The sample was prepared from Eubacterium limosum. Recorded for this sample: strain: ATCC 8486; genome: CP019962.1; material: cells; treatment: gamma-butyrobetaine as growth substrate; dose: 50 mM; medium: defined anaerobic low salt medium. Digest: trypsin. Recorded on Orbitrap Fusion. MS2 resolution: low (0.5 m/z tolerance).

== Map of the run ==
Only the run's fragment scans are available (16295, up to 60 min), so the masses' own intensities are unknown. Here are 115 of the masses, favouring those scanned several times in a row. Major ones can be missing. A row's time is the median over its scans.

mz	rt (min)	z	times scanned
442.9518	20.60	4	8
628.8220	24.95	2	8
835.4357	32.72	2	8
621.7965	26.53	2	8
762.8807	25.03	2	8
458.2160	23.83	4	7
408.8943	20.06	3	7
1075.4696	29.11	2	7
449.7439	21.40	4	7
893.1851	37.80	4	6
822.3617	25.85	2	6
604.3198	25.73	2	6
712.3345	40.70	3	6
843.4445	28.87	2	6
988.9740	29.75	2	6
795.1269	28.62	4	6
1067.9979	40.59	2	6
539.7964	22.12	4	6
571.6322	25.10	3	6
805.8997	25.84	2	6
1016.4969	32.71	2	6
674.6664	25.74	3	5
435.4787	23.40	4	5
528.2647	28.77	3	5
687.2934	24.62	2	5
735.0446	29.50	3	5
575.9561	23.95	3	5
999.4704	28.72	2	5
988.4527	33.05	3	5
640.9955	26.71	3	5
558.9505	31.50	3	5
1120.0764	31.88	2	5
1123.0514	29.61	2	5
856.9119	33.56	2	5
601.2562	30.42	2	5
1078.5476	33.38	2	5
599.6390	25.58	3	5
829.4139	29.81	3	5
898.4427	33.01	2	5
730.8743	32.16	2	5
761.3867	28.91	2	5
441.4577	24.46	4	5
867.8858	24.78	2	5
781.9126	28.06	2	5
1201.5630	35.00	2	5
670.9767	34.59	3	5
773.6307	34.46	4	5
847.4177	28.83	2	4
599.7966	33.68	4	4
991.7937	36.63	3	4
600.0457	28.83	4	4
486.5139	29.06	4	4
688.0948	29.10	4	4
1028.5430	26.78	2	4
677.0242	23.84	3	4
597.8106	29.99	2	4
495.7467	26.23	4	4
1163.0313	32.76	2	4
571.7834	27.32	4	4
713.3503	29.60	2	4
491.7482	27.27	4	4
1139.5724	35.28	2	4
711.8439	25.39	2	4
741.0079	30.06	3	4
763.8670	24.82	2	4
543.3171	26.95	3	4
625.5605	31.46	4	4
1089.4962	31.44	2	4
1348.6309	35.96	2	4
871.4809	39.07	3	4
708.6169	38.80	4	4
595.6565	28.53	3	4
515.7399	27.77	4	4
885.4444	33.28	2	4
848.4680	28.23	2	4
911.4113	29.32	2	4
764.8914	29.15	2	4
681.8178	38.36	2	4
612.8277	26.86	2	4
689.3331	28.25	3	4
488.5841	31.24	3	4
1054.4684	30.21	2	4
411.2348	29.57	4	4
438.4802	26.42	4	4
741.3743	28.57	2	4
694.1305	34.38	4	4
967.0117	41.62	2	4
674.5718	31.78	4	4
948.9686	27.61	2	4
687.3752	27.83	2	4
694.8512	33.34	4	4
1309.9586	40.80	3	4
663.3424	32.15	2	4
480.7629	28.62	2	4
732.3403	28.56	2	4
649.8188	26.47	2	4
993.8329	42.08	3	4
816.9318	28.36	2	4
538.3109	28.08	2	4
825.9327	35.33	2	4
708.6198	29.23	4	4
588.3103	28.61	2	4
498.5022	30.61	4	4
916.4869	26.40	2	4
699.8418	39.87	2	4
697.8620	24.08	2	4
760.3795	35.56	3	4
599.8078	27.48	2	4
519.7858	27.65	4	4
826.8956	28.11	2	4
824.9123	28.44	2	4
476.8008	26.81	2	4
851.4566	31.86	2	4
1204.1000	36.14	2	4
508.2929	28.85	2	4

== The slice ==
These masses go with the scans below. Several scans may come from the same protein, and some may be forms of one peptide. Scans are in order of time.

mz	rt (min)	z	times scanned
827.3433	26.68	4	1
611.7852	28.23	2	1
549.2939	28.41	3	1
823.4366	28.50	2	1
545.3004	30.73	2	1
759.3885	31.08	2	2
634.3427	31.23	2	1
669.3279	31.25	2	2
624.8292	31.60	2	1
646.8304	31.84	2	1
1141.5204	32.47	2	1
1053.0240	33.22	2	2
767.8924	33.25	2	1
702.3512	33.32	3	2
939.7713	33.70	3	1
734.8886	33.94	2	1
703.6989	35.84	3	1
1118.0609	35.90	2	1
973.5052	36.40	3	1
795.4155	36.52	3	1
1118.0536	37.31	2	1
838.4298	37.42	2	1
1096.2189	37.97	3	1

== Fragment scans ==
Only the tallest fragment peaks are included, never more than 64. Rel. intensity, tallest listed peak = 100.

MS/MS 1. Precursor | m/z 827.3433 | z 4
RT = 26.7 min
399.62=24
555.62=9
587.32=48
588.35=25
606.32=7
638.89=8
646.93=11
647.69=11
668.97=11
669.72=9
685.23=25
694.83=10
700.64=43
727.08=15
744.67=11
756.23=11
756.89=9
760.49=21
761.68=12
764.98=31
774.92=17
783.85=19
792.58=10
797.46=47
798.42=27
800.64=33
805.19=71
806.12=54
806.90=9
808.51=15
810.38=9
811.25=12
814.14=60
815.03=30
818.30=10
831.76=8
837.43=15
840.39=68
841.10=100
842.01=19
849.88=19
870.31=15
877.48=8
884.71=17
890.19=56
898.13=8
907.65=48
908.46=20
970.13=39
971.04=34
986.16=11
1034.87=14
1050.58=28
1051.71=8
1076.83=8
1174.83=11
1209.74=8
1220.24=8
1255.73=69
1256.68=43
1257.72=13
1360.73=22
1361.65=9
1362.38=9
Proposed peptide: MEYSHEVNSMC(cam)C(cam)VASNANHGC(cam)APIPEEGR, high, 90%
Interpreted peaks: 587.32 = y5+ | 797.46 = y7+ | 668.97 = y12++ | 805.19 = y15++ | 840.39 = y16++ | 890.19 = y17++ | 970.13 = y18++ | 811.25 = y22+++ | 764.98 = b12++ | 849.88 = b14++ | 986.16 = b17++ | 1220.24 = b21++ | 1255.73 = b22++ | 1360.73 = b24++ | 907.65 = b24+++ | 700.64 = y6+ or y19+++ | 588.35 = y5+ 13C | 798.42 = y7+ 13C

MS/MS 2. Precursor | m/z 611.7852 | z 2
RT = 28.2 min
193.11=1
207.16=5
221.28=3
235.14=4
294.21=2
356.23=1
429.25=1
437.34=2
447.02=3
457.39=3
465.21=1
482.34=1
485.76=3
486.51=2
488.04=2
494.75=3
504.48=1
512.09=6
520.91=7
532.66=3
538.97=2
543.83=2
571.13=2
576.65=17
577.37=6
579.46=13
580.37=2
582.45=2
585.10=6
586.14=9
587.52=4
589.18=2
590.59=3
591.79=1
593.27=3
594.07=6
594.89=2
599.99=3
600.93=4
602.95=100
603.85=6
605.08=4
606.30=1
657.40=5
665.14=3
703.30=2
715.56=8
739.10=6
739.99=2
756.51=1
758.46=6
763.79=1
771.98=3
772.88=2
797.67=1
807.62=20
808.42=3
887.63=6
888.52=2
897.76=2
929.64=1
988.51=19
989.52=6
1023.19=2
Proposed peptide: SFTETAEYFK, very high, 99%
Interpreted peaks: 294.21 = y2+ | 457.39 = y3+ | 657.40 = y5+ | 758.46 = y6+ | 988.51 = y8+ | 494.75 = y8++ | 235.14 = b2+ | 207.16 = a2+ | 437.34 = a4+ | 602.95 = prec-H2O++ | 989.52 = y8+ 13C

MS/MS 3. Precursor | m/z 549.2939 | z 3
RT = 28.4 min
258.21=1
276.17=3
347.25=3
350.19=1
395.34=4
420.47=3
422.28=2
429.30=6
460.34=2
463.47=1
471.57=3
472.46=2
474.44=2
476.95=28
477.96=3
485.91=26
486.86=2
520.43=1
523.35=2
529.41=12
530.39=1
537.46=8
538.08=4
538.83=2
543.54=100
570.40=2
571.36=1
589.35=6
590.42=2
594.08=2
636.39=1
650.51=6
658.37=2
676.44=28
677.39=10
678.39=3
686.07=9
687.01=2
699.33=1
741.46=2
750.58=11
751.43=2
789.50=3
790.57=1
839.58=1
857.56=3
Proposed peptide: KQDVVEGTISELAEK, very high, 99%
Interpreted peaks: 276.17 = y2+ | 347.25 = y3+ | 589.35 = y5+ | 676.44 = y6+ | 789.50 = y7+ | 395.34 = y7++ | 474.44 = y9++ | 538.83 = y10++ | 857.56 = b8+ | 429.30 = b8++ | 485.91 = b9++ | 529.41 = b10++ | 594.08 = b11++ | 650.51 = b12++ | 686.07 = b13++ | 658.37 = y6-H2O+ | 476.95 = b9-H2O++ | 750.58 = b14++ or y14-H2O++ | 543.54 = prec-H2O+++ | 590.42 = y5+ 13C | 677.39 = y6+ 13C | 790.57 = y7+ 13C

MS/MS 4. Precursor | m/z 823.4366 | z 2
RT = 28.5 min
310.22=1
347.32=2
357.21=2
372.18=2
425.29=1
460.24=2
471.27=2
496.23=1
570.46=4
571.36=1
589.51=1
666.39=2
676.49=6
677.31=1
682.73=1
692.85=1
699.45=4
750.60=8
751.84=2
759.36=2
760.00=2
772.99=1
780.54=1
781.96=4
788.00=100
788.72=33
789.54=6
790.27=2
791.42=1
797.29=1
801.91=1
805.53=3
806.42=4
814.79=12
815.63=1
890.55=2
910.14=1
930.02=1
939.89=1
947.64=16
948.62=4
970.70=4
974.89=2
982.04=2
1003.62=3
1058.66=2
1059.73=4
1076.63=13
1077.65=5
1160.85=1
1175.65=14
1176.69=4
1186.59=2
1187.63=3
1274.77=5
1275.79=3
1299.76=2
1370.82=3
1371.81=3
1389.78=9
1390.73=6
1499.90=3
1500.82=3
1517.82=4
Proposed peptide: KQDVVEGTISELAEK, very high, 99%
Interpreted peaks: 347.32 = y3+ | 676.49 = y6+ | 890.55 = y8+ | 947.64 = y9+ | 1076.63 = y10+ | 1175.65 = y11+ | 1274.77 = y12+ | 1389.78 = y13+ | 1517.82 = y14+ | 471.27 = b4+ | 570.46 = b5+ | 699.45 = b6+ | 970.70 = b9+ | 1186.59 = b11+ | 1299.76 = b12+ | 1370.82 = b13+ | 1058.66 = y10-H2O+ | 1059.73 = y10-NH3+ | 814.79 = prec-H2O++ | 677.31 = y6+ 13C | 948.62 = y9+ 13C | 1077.65 = y10+ 13C | 1176.69 = y11+ 13C | 1275.79 = y12+ 13C | 1390.73 = y13+ 13C

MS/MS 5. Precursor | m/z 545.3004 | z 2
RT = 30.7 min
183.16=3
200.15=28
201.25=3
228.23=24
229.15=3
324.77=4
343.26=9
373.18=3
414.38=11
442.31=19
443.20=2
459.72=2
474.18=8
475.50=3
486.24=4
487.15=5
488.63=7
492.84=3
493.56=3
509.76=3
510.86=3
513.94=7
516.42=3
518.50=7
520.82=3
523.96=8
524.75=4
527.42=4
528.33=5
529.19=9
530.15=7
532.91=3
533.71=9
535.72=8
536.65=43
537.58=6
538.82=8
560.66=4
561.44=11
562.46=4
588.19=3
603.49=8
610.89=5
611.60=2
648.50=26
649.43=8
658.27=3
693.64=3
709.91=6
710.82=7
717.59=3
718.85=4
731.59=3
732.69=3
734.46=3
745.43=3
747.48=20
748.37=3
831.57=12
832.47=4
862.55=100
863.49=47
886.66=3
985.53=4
Proposed peptide: NIDVSFPLGK, very high, 99%
Interpreted peaks: 414.38 = y4+ | 561.44 = y5+ | 648.50 = y6+ | 324.77 = y6++ | 747.48 = y7+ | 862.55 = y8+ | 228.23 = b2+ | 343.26 = b3+ | 442.31 = b4+ | 886.66 = b8+ | 200.15 = a2+ | 745.43 = a7+ | 536.65 = prec-H2O++ | 443.20 = b4+ 13C | 562.46 = y5+ 13C | 649.43 = y6+ 13C | 748.37 = y7+ 13C | 863.49 = y8+ 13C

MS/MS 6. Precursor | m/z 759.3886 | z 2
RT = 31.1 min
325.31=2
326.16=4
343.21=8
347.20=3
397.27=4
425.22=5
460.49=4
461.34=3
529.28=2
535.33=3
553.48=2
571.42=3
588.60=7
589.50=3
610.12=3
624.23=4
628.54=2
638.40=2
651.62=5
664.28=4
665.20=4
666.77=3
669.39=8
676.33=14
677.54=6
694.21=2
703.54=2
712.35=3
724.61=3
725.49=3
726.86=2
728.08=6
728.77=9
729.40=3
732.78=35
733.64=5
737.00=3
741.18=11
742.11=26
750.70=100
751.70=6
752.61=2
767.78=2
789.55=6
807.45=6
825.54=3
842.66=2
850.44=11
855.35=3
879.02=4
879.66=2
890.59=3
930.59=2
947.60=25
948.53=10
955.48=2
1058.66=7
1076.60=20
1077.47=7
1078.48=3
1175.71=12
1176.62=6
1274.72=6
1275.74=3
Compared with scan 4, the neutral mass is about 128.10 Da lighter. Recurring here: that scan's y3+, y6+, y8+, y9+, y10+, y11+ and y12+. Shifted by that mass: that scan's b4+ to 343.21 (b3+ here).
Proposed peptide: QDVVEGTISELAEK, very high, 99%
Interpreted peaks: 347.20 = y3+ | 676.33 = y6+ | 789.55 = y7+ | 890.59 = y8+ | 947.60 = y9+ | 1076.60 = y10+ | 1175.71 = y11+ | 1274.72 = y12+ | 343.21 = b3+ | 729.40 = b7+ | 930.59 = y9-NH3+ | 325.31 = b3-H2O+ | 326.16 = b3-NH3+ | 425.22 = b4-NH3+ | 712.35 = b7-NH3+ | 825.54 = b8-NH3+ | 750.70 = prec-H2O++ | 948.53 = y9+ 13C | 1077.47 = y10+ 13C | 1176.62 = y11+ 13C | 1275.74 = y12+ 13C

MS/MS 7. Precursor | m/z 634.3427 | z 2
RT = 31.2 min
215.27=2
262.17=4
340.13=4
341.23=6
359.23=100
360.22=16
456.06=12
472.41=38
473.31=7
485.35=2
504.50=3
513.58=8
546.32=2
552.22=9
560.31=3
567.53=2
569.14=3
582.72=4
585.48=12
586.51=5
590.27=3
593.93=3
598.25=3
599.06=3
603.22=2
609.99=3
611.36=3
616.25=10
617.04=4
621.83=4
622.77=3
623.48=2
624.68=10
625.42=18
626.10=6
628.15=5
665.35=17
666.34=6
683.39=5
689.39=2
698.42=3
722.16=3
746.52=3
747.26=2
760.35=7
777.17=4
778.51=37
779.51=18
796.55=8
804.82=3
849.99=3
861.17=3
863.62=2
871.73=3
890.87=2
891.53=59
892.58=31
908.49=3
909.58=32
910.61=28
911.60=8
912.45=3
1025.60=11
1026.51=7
Proposed peptide: EIDPDLLIPDK, very high, 99%
Interpreted peaks: 262.17 = y2+ | 359.23 = y3+ | 472.41 = y4+ | 585.48 = y5+ | 910.61 = y8+ | 456.06 = y8++ | 1025.60 = y9+ | 683.39 = b6+ | 909.58 = b8+ | 567.53 = y5-H2O+ | 340.13 = b3-H2O+ | 552.22 = b5-H2O+ | 665.35 = b6-H2O+ | 778.51 = b7-H2O+ | 891.53 = b8-H2O+ | 215.27 = a2+ | 796.55 = b7+ or y7-NH3+ | 625.42 = prec-H2O++ | 360.22 = y3+ 13C | 473.31 = y4+ 13C | 586.51 = y5+ 13C | 666.34 = b6-H2O+ 13C | 779.51 = b7-H2O+ 13C | 892.58 = b8-H2O+ 13C | 911.60 = y8+ 13C | 1026.51 = y9+ 13C

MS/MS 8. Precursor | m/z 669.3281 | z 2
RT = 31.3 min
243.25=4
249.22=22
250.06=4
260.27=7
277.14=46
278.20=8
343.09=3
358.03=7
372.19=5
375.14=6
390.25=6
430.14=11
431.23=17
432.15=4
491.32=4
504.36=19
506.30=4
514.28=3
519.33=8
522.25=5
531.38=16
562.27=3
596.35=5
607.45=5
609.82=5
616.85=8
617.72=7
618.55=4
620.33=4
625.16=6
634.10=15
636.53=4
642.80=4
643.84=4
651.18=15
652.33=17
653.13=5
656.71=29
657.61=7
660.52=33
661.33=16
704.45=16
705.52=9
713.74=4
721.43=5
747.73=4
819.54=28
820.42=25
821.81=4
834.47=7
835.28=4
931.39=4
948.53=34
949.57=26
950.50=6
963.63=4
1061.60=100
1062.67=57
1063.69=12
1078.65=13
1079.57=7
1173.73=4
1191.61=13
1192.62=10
Proposed peptide: FELEDSIEDIK, very high, 99%
Interpreted peaks: 260.27 = y2+ | 375.14 = y3+ | 504.36 = y4+ | 704.45 = y6+ | 819.54 = y7+ | 948.53 = y8+ | 1061.60 = y9+ | 531.38 = y9++ | 277.14 = b2+ | 390.25 = b3+ | 519.33 = b4+ | 721.43 = b6+ | 834.47 = b7+ | 963.63 = b8+ | 1078.65 = b9+ | 1191.61 = b10+ | 243.25 = y2-NH3+ | 931.39 = y8-NH3+ | 372.19 = b3-H2O+ | 249.22 = a2+ | 491.32 = a4+ | 660.52 = prec-H2O++ | 705.52 = y6+ 13C | 835.28 = b7+ 13C | 949.57 = y8+ 13C | 1062.67 = y9+ 13C | 1079.57 = b9+ 13C | 1192.62 = b10+ 13C

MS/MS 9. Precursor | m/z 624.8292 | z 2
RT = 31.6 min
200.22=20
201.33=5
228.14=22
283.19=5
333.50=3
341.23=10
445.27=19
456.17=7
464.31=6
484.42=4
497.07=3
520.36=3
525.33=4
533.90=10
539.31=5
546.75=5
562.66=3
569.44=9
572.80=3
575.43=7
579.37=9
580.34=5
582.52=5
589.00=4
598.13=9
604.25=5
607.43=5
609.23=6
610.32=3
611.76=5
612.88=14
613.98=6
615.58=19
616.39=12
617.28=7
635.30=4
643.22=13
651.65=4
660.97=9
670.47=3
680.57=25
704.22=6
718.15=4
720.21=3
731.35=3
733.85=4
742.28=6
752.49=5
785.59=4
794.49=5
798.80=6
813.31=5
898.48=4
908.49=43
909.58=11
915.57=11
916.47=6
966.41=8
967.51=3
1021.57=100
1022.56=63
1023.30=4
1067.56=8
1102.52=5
Proposed peptide: NIIDLTDMSVK, very high, 99%
Interpreted peaks: 464.31 = y4+ | 579.37 = y5+ | 680.57 = y6+ | 908.49 = y8+ | 1021.57 = y9+ | 228.14 = b2+ | 341.23 = b3+ | 569.44 = b5+ | 670.47 = b6+ | 785.59 = b7+ | 916.47 = b8+ | 1102.52 = b10+ | 898.48 = b8-H2O+ | 200.22 = a2+ | 909.58 = y8+ 13C | 1022.56 = y9+ 13C

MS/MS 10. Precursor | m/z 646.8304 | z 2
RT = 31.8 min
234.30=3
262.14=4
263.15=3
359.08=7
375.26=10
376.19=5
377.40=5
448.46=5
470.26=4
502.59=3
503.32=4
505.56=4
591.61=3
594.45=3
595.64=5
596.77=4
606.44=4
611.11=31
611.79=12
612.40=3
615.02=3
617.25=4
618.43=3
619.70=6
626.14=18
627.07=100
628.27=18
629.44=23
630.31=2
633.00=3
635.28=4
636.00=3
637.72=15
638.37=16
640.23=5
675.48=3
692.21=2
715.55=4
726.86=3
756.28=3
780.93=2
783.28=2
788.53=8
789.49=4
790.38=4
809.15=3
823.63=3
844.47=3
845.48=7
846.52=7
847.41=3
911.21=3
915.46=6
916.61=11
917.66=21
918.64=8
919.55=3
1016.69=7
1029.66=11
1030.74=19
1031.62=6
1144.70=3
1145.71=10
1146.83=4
Proposed peptide: no reliable match

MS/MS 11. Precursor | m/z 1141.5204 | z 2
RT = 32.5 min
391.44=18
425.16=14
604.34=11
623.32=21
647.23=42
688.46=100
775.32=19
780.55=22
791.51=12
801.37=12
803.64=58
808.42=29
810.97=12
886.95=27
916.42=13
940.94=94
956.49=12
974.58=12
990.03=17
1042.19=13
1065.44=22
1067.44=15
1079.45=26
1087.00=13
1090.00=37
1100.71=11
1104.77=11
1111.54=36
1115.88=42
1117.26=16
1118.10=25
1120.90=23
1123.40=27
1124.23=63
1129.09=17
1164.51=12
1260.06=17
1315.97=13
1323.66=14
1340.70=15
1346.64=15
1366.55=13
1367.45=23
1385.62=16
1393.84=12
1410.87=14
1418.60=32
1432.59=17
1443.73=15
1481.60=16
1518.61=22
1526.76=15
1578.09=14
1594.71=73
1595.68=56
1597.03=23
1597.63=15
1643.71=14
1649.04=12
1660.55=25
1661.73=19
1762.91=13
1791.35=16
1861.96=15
Proposed peptide: SLYEEWKEVSDIDPAEDEK, very high, 99%
Interpreted peaks: 688.46 = y6+ | 803.64 = y7+ | 916.42 = y8+ | 1346.64 = y12+ | 1660.55 = y14+ | 808.42 = b6+ | 1065.44 = b8+ | 1164.51 = b9+ | 1366.55 = b11+ | 1594.71 = b13+ | 1762.91 = b15+ | 1643.71 = y14-NH3+ | 604.34 = b5-H2O+ | 1595.68 = b13+ 13C | 1661.73 = y14+ 13C

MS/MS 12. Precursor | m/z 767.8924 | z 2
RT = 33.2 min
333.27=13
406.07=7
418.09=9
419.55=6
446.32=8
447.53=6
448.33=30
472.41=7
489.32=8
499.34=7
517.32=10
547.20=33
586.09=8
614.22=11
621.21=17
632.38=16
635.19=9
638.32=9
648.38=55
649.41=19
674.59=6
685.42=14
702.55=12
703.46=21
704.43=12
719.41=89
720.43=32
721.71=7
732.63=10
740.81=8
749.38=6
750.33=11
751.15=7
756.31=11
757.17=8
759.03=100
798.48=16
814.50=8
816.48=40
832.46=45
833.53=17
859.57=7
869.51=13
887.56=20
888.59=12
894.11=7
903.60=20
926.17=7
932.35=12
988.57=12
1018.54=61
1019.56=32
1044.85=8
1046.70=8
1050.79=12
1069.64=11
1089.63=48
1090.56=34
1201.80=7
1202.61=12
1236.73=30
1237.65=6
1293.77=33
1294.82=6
Proposed peptide: AGIGFADALATVDGEK, very high, 99%
Interpreted peaks: 333.27 = y3+ | 448.33 = y4+ | 547.20 = y5+ | 648.38 = y6+ | 719.41 = y7+ | 832.46 = y8+ | 903.60 = y9+ | 1018.54 = y10+ | 1089.63 = y11+ | 1236.73 = y12+ | 1293.77 = y13+ | 732.63 = y15++ | 446.32 = b5+ | 517.32 = b6+ | 632.38 = b7+ | 703.46 = b8+ | 816.48 = b9+ | 887.56 = b10+ | 988.57 = b11+ | 1202.61 = b13+ | 814.50 = y8-H2O+ | 499.34 = b6-H2O+ | 685.42 = b8-H2O+ | 798.48 = b9-H2O+ | 869.51 = b10-H2O+ | 1069.64 = b12-H2O+ | 489.32 = a6+ | 859.57 = a10+ | 759.03 = prec-H2O++ | 649.41 = y6+ 13C | 704.43 = b8+ 13C | 720.43 = y7+ 13C | 833.53 = y8+ 13C | 888.59 = b10+ 13C | 1019.56 = y10+ 13C | 1090.56 = y11+ 13C | 1237.65 = y12+ 13C | 1294.82 = y13+ 13C

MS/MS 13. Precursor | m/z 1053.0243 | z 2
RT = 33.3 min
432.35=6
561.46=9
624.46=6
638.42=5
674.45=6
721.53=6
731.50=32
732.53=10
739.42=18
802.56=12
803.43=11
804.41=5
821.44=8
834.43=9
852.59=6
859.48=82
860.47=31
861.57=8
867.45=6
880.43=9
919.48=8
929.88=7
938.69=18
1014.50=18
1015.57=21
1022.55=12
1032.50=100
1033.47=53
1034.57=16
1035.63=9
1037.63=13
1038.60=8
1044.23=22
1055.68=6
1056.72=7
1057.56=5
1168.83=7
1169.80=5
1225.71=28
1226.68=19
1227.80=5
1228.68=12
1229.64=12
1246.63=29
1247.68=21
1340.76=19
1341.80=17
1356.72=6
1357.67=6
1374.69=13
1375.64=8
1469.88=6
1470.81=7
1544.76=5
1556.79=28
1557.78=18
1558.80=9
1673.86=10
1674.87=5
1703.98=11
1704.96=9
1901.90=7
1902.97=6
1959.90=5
Proposed peptide: TQTAFSEDGLPVGAGLEDLGK, very high, 99%
Interpreted peaks: 432.35 = y4+ | 561.46 = y5+ | 674.45 = y6+ | 731.50 = y7+ | 802.56 = y8+ | 859.48 = y9+ | 1055.68 = y11+ | 1168.83 = y12+ | 1225.71 = y13+ | 1340.76 = y14+ | 1469.88 = y15+ | 1556.79 = y16+ | 1703.98 = y17+ | 938.69 = y19++ | 880.43 = b8+ | 1246.63 = b12+ | 1374.69 = b14+ | 1544.76 = b16+ | 1673.86 = b17+ | 1901.90 = b19+ | 1037.63 = y11-H2O+ | 919.48 = b9-H2O+ | 1032.50 = b10-H2O+ | 1228.68 = b12-H2O+ | 1356.72 = b14-H2O+ | 1022.55 = a10+ | 1044.23 = prec-H2O++ | 732.53 = y7+ 13C | 860.47 = y9+ 13C | 1033.47 = b10-H2O+ 13C | 1169.80 = y12+ 13C | 1226.68 = y13+ 13C | 1247.68 = b12+ 13C | 1341.80 = y14+ 13C | 1375.64 = b14+ 13C | 1557.78 = y16+ 13C | 1674.87 = b17+ 13C | 1704.96 = y17+ 13C | 1902.97 = b19+ 13C

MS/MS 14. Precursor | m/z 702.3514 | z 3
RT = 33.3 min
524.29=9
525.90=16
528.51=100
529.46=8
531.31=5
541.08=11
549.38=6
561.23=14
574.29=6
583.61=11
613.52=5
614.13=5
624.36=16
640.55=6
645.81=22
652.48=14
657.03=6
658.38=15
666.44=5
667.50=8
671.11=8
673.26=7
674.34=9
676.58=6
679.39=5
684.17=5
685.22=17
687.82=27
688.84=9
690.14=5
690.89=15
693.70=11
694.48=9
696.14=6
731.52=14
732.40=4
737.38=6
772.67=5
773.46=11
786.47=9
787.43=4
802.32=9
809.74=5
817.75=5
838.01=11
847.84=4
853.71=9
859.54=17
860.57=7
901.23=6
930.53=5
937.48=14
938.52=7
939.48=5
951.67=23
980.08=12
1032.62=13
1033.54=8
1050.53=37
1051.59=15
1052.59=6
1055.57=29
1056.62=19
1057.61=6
Same neutral mass as scan 13, in a different charge state and at about the same time. Recurring here: scan 13's y5+, y6+, y7+, y9+ and y11+.
Proposed peptide: TQTAFSEDGLPVGAGLEDLGK, very high, 99%
Interpreted peaks: 561.23 = y5+ | 674.34 = y6+ | 731.52 = y7+ | 859.54 = y9+ | 1055.57 = y11+ | 528.51 = y11++ | 613.52 = y13++ | 671.11 = y14++ | 549.38 = b5+ | 937.48 = b9+ | 1050.53 = b10+ | 525.90 = b10++ | 574.29 = b11++ | 652.48 = b13++ | 687.82 = b14++ | 951.67 = b19++ | 980.08 = b20++ | 531.31 = b5-H2O+ | 732.40 = y7+ 13C | 860.57 = y9+ 13C | 1051.59 = b10+ 13C | 1056.62 = y11+ 13C

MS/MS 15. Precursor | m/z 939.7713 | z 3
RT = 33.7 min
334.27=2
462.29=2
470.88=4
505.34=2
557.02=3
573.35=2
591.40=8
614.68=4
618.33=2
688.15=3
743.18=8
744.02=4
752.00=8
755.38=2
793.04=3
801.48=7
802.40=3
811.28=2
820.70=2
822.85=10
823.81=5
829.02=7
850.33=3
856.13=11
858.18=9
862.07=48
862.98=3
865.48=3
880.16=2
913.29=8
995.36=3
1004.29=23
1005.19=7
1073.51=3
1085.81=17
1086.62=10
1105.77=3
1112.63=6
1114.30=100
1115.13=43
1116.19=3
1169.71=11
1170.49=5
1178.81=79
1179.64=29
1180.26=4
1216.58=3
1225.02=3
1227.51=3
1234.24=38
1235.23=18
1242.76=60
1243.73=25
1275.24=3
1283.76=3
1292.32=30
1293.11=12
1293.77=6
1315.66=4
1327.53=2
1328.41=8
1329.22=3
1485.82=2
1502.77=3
Proposed peptide: YAVQEGYEYLVQFDGDGQHLASEAK, very high, 99%
Interpreted peaks: 505.34 = y5+ | 618.33 = y6+ | 755.38 = y7+ | 1112.63 = y11+ | 1502.77 = y14+ | 752.00 = y14++ | 801.48 = y15++ | 858.18 = y16++ | 1004.29 = y18++ | 1085.81 = y19++ | 1114.30 = y20++ | 1178.81 = y21++ | 1242.76 = y22++ | 1292.32 = y23++ | 862.07 = y23+++ | 334.27 = b3+ | 462.29 = b4+ | 591.40 = b5+ | 811.28 = b7+ | 1216.58 = b10+ | 1315.66 = b11+ | 865.48 = y8-H2O+ | 1169.71 = y21-H2O++ | 822.85 = y22-H2O+++ | 573.35 = b5-H2O+ | 856.13 = y23-H2O+++ or y23-NH3+++

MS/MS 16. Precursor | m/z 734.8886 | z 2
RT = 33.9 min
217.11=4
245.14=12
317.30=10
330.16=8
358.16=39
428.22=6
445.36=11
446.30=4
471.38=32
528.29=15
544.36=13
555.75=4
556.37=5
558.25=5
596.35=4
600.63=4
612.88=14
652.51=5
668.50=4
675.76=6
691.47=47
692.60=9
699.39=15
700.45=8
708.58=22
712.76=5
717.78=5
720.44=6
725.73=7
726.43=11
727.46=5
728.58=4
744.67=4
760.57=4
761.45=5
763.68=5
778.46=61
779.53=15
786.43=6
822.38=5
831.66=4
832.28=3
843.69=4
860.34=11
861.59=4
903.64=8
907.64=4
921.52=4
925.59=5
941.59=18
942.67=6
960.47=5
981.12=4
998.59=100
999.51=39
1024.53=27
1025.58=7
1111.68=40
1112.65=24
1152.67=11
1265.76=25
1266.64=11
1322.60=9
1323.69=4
Proposed peptide: DEIIGYSFVQLGK, very high, 99%
Interpreted peaks: 317.30 = y3+ | 445.36 = y4+ | 544.36 = y5+ | 691.47 = y6+ | 941.59 = y8+ | 998.59 = y9+ | 1111.68 = y10+ | 556.37 = y10++ | 612.88 = y11++ | 245.14 = b2+ | 358.16 = b3+ | 528.29 = b5+ | 925.59 = b8+ | 1024.53 = b9+ | 1152.67 = b10+ | 1265.76 = b11+ | 1322.60 = b12+ | 428.22 = y4-NH3+ | 217.11 = a2+ | 330.16 = a3+ | 471.38 = b4+ or y8++ | 778.46 = y7+ or b7+ | 446.30 = y4+ 13C | 692.60 = y6+ 13C | 942.67 = y8+ 13C | 999.51 = y9+ 13C | 1025.58 = b9+ 13C | 1112.65 = y10+ 13C | 1266.64 = b11+ 13C | 1323.69 = b12+ 13C

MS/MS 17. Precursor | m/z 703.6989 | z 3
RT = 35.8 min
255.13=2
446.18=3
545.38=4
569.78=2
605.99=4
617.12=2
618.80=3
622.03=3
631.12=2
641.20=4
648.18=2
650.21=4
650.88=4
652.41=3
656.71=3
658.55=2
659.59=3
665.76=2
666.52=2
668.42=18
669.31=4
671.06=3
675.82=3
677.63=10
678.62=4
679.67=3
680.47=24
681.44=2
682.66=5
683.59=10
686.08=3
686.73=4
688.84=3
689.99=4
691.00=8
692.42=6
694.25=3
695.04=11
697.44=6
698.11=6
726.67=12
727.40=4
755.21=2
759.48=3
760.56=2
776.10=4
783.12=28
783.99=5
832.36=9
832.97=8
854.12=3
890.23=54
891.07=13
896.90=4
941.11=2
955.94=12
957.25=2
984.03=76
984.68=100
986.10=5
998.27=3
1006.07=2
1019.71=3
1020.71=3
Proposed peptide: AAGMDVIAVADLWQGDHLVK, very high, 99%
Interpreted peaks: 668.42 = y6+ | 605.99 = y10++ | 691.00 = y12++ | 726.67 = y13++ | 783.12 = y14++ | 832.36 = y15++ | 890.23 = y16++ | 955.94 = y17++ | 984.03 = y18++ | 1019.71 = y19++ | 680.47 = y19+++ | 446.18 = b5+ | 545.38 = b6+ | 669.31 = y6+ 13C

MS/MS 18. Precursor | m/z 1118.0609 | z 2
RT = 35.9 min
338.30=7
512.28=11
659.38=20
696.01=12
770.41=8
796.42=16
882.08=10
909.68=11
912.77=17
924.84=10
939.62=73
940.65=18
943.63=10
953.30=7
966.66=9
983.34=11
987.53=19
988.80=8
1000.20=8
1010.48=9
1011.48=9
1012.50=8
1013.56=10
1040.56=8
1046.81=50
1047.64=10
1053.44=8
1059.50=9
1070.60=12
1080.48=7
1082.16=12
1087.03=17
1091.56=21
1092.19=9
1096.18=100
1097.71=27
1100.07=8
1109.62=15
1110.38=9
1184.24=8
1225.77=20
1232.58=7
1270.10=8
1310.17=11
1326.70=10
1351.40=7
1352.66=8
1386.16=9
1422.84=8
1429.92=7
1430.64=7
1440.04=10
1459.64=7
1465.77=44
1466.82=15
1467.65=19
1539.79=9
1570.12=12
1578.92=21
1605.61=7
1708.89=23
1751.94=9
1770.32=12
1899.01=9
Proposed peptide: DAQNVEIGGEIVTLTDIEYR, high, 90%
Interpreted peaks: 338.30 = y2+ | 796.42 = y6+ | 909.68 = y7+ | 1010.48 = y8+ | 1109.62 = y9+ | 1465.77 = y13+ | 1578.92 = y14+ | 770.41 = b7+ | 1013.56 = b10+ | 1225.77 = b12+ | 1326.70 = b13+ | 1091.56 = y9-H2O+ | 696.01 = y12-H2O++ | 1422.84 = b14-NH3+ | 1751.94 = b17-NH3+ | 1466.82 = y13+ 13C

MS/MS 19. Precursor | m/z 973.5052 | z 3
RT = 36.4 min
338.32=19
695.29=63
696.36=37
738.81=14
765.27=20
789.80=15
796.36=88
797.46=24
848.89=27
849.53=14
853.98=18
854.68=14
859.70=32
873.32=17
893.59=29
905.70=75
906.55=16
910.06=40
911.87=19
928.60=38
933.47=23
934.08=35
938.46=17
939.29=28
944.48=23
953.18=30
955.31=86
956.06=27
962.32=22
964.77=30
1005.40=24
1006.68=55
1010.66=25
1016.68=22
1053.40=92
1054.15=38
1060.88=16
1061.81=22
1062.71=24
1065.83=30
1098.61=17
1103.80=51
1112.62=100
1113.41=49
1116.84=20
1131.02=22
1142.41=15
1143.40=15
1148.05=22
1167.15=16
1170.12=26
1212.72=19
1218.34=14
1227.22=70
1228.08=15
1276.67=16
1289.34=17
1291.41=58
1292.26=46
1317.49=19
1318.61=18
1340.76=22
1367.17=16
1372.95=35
Compared with scan 18, the neutral mass is about 683.39 Da heavier. The peaks in common include that scan's y2+, y6+ and y8+.
Proposed peptide: DLVLDKDAQNVEIGGEIVTLTDIEYR, very high, 99%
Interpreted peaks: 338.32 = y2+ | 695.29 = y5+ | 796.36 = y6+ | 1010.66 = y8+ | 789.80 = y14++ | 854.68 = y15++ | 1060.88 = y19++ | 1340.76 = b12+ | 848.89 = b16++ | 905.70 = b17++ | 955.31 = b18++ | 1005.40 = b19++ | 1170.12 = b22++ | 1291.41 = b24++ | 1372.95 = b25++ | 1103.80 = b21-H2O++ | 1112.62 = b10+ or b21++ | 696.36 = y5+ 13C | 797.46 = y6+ 13C

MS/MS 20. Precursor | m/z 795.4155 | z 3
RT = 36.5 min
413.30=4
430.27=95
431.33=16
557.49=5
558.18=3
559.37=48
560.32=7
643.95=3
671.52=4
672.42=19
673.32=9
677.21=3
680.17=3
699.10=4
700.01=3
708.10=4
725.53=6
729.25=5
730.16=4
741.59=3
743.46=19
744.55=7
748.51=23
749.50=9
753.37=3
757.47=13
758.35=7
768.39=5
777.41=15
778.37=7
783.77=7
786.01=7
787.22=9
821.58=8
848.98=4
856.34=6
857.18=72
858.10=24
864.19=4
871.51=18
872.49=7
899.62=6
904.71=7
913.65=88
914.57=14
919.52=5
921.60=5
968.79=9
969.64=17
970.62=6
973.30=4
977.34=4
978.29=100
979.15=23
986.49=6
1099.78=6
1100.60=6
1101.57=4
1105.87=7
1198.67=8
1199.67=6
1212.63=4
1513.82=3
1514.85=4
Proposed peptide: VIESQSVDQIVDTVQALEPGTR, very high, 99%
Interpreted peaks: 430.27 = y4+ | 559.37 = y5+ | 672.42 = y6+ | 871.51 = y8+ | 986.49 = b9+ | 1198.67 = b11+ | 708.10 = b13++ | 1513.82 = b14+ | 757.47 = b14++ | 857.18 = b16++ | 913.65 = b17++ | 978.29 = b18++ | 413.30 = y4-NH3+ | 748.51 = b14-H2O++ | 743.46 = y7+ or b7+ | 431.33 = y4+ 13C | 560.32 = y5+ 13C | 673.32 = y6+ 13C | 872.49 = y8+ 13C | 1199.67 = b11+ 13C | 1514.85 = b14+ 13C

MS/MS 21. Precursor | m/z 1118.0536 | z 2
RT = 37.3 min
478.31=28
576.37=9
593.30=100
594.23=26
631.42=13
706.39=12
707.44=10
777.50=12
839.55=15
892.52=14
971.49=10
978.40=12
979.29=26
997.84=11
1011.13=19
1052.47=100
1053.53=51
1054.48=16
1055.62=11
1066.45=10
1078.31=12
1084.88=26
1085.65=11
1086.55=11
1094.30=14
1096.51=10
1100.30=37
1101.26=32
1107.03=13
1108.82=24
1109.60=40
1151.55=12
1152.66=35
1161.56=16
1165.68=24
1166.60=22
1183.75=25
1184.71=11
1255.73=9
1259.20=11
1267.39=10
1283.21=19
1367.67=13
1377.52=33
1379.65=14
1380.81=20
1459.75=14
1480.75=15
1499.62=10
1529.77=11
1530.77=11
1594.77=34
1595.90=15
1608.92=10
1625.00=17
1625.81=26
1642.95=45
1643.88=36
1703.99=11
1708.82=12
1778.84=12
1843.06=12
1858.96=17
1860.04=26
Proposed peptide: TILEALNTDLVC(cam)DAIN(deam)TAMR, high, 95%
Interpreted peaks: 478.31 = y4+ | 593.30 = y5+ | 706.39 = y6+ | 777.50 = y7+ | 892.52 = y8+ | 1052.47 = y9+ | 1151.55 = y10+ | 1379.65 = y12+ | 1480.75 = y13+ | 1594.77 = y14+ | 1778.84 = y16+ | 1011.13 = y18++ | 971.49 = b9+ | 1183.75 = b11+ | 1529.77 = b14+ | 1642.95 = b15+ | 1858.96 = b17+ | 839.55 = b8-NH3+ | 1165.68 = b11-H2O+ | 1625.81 = b15-NH3+ | 576.37 = y10++ or y5-NH3+ | 594.23 = y5+ 13C | 1053.53 = y9+ 13C | 1166.60 = b11-H2O+ 13C | 1184.71 = b11+ 13C | 1530.77 = b14+ 13C | 1595.90 = y14+ 13C | 1643.88 = b15+ 13C

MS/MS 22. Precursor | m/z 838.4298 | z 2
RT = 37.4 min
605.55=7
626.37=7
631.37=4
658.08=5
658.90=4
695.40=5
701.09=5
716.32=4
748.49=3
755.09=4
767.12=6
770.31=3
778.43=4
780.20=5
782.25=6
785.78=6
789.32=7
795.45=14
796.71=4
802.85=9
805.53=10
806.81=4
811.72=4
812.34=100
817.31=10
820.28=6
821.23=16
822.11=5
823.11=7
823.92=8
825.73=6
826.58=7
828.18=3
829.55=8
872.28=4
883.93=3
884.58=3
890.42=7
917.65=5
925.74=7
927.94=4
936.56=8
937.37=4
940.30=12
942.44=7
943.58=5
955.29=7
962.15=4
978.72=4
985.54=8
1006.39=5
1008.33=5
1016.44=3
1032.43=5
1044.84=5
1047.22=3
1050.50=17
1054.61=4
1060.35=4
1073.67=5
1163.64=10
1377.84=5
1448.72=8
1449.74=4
Proposed peptide: NIADVLNMTVEESLK, very high, 99%
Interpreted peaks: 805.53 = y7+ | 936.56 = y8+ | 1050.50 = y9+ | 1163.64 = y10+ | 1377.84 = y12+ | 1448.72 = y13+ | 626.37 = b6+ | 1054.61 = b10-NH3+ | 829.55 = prec-H2O++ | 937.37 = y8+ 13C | 1449.74 = y13+ 13C

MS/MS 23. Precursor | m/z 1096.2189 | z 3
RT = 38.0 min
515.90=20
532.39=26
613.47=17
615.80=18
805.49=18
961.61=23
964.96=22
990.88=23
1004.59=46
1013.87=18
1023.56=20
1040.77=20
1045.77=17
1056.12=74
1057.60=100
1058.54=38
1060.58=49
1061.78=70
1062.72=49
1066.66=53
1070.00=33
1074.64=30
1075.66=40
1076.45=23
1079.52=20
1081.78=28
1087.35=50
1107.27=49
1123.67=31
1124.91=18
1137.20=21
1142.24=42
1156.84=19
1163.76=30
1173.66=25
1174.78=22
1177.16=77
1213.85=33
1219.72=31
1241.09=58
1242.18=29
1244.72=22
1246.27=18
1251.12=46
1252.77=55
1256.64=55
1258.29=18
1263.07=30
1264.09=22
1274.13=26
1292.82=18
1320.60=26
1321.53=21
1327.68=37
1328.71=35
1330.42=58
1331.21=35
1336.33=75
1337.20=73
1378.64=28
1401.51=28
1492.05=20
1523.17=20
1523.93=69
Proposed peptide: IQAETGYVVIVPEHYEVANAVGAAMAAVEER, high, 90%
Interpreted peaks: 532.39 = y4+ | 805.49 = y7+ | 1004.59 = y10+ | 1107.27 = y21++ | 1163.76 = y22++ | 1263.07 = y24++ | 1523.17 = y29++ | 961.61 = b9+ | 1074.64 = b10+ | 1173.66 = b11+ | 964.96 = b17++ | 1142.24 = b21++ | 1378.64 = b27++ | 1492.05 = b29++

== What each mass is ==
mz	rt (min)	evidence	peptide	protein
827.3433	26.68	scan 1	MEYSHEVNSMC(cam)C(cam)VASNANHGC(cam)APIPEEGR	NifU homolog involved in Fe-S cluster formation (A0AAC9W3I2)
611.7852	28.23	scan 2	SFTETAEYFK	Uncharacterized protein (A0AAC9QT39)
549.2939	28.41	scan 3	KQDVVEGTISELAEK	Preprotein translocase subunit SecA (A0AAC9QUY4)
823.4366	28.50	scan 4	KQDVVEGTISELAEK	Preprotein translocase subunit SecA (A0AAC9QUY4)
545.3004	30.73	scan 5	NIDVSFPLGK	uvrA
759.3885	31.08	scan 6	QDVVEGTISELAEK	Preprotein translocase subunit SecA (A0AAC9QUY4)
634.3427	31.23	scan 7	EIDPDLLIPDK	uvrA
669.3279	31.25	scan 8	FELEDSIEDIK	Uncharacterized protein (A0AAC9QT39)
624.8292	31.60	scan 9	NIIDLTDMSVK	uvrA
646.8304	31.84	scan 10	no label	-
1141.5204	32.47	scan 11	SLYEEWKEVSDIDPAEDEK	Preprotein translocase subunit SecA (A0AAC9QUY4)
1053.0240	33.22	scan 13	TQTAFSEDGLPVGAGLEDLGK	NifU homolog involved in Fe-S cluster formation (A0AAC9W3I2)
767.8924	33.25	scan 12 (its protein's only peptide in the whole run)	AGIGFADALATVDGEK	fabZ (rests on one peptide)
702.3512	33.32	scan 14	TQTAFSEDGLPVGAGLEDLGK	NifU homolog involved in Fe-S cluster formation (A0AAC9W3I2)
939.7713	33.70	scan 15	YAVQEGYEYLVQFDGDGQHLASEAK	Glycosyltransferase 2-like domain-containing protein (A0AAC9QTI8)
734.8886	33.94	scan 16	DEIIGYSFVQLGK	NifU homolog involved in Fe-S cluster formation (A0AAC9W3I2)
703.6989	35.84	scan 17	AAGMDVIAVADLWQGDHLVK	Uncharacterized protein (A0AAC9QT39)
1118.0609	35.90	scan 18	DAQNVEIGGEIVTLTDIEYR	Stage 0 sporulation protein A homolog (A0AAC9QWB6)
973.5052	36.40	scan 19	DLVLDKDAQNVEIGGEIVTLTDIEYR	Stage 0 sporulation protein A homolog (A0AAC9QWB6)
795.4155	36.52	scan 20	VIESQSVDQIVDTVQALEPGTR	uvrA
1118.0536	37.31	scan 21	TILEALNTDLVC(cam)DAIN(deam)TAMR	NifU homolog involved in Fe-S cluster formation (A0AAC9W3I2)
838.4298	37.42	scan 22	NIADVLNMTVEESLK	a variant or close relative of uvrA
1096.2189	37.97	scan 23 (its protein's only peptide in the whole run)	IQAETGYVVIVPEHYEVANAVGAAMAAVEER	Hydantoinase/oxoprolinase family protein (A0ABT5UNR7) (rests on one peptide)

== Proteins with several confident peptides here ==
- Scans 1, 13, 14, 16 and 21: 4 peptides of NifU homolog involved in Fe-S cluster formation (B2M23_11430, A0AAC9W3I2). These scans cover residues 1-29, 95-114, 125-145 and 181-193 of its 230 residues.
- Scans 2, 8 and 17: 3 peptides of Uncharacterized protein (B2M23_06260, A0AAC9QT39). These scans cover residues 52-61, 64-74 and 181-200 of its 216 residues.
- Scans 3, 4, 6 and 11: 3 peptides of Preprotein translocase subunit SecA (B2M23_11610, A0AAC9QUY4). These scans cover residues 2-20 and 44-58 of its 170 residues.
- Scans 5, 7, 9, 20 and 22: 5 peptides of UvrABC system protein A (uvrA, A0A6N3D3I6) or of its close relatives.
- Scans 18 and 19: 2 peptides of Stage 0 sporulation protein A homolog (B2M23_15250, A0AAC9QWB6). These scans cover residues 142-167 of its 234 residues.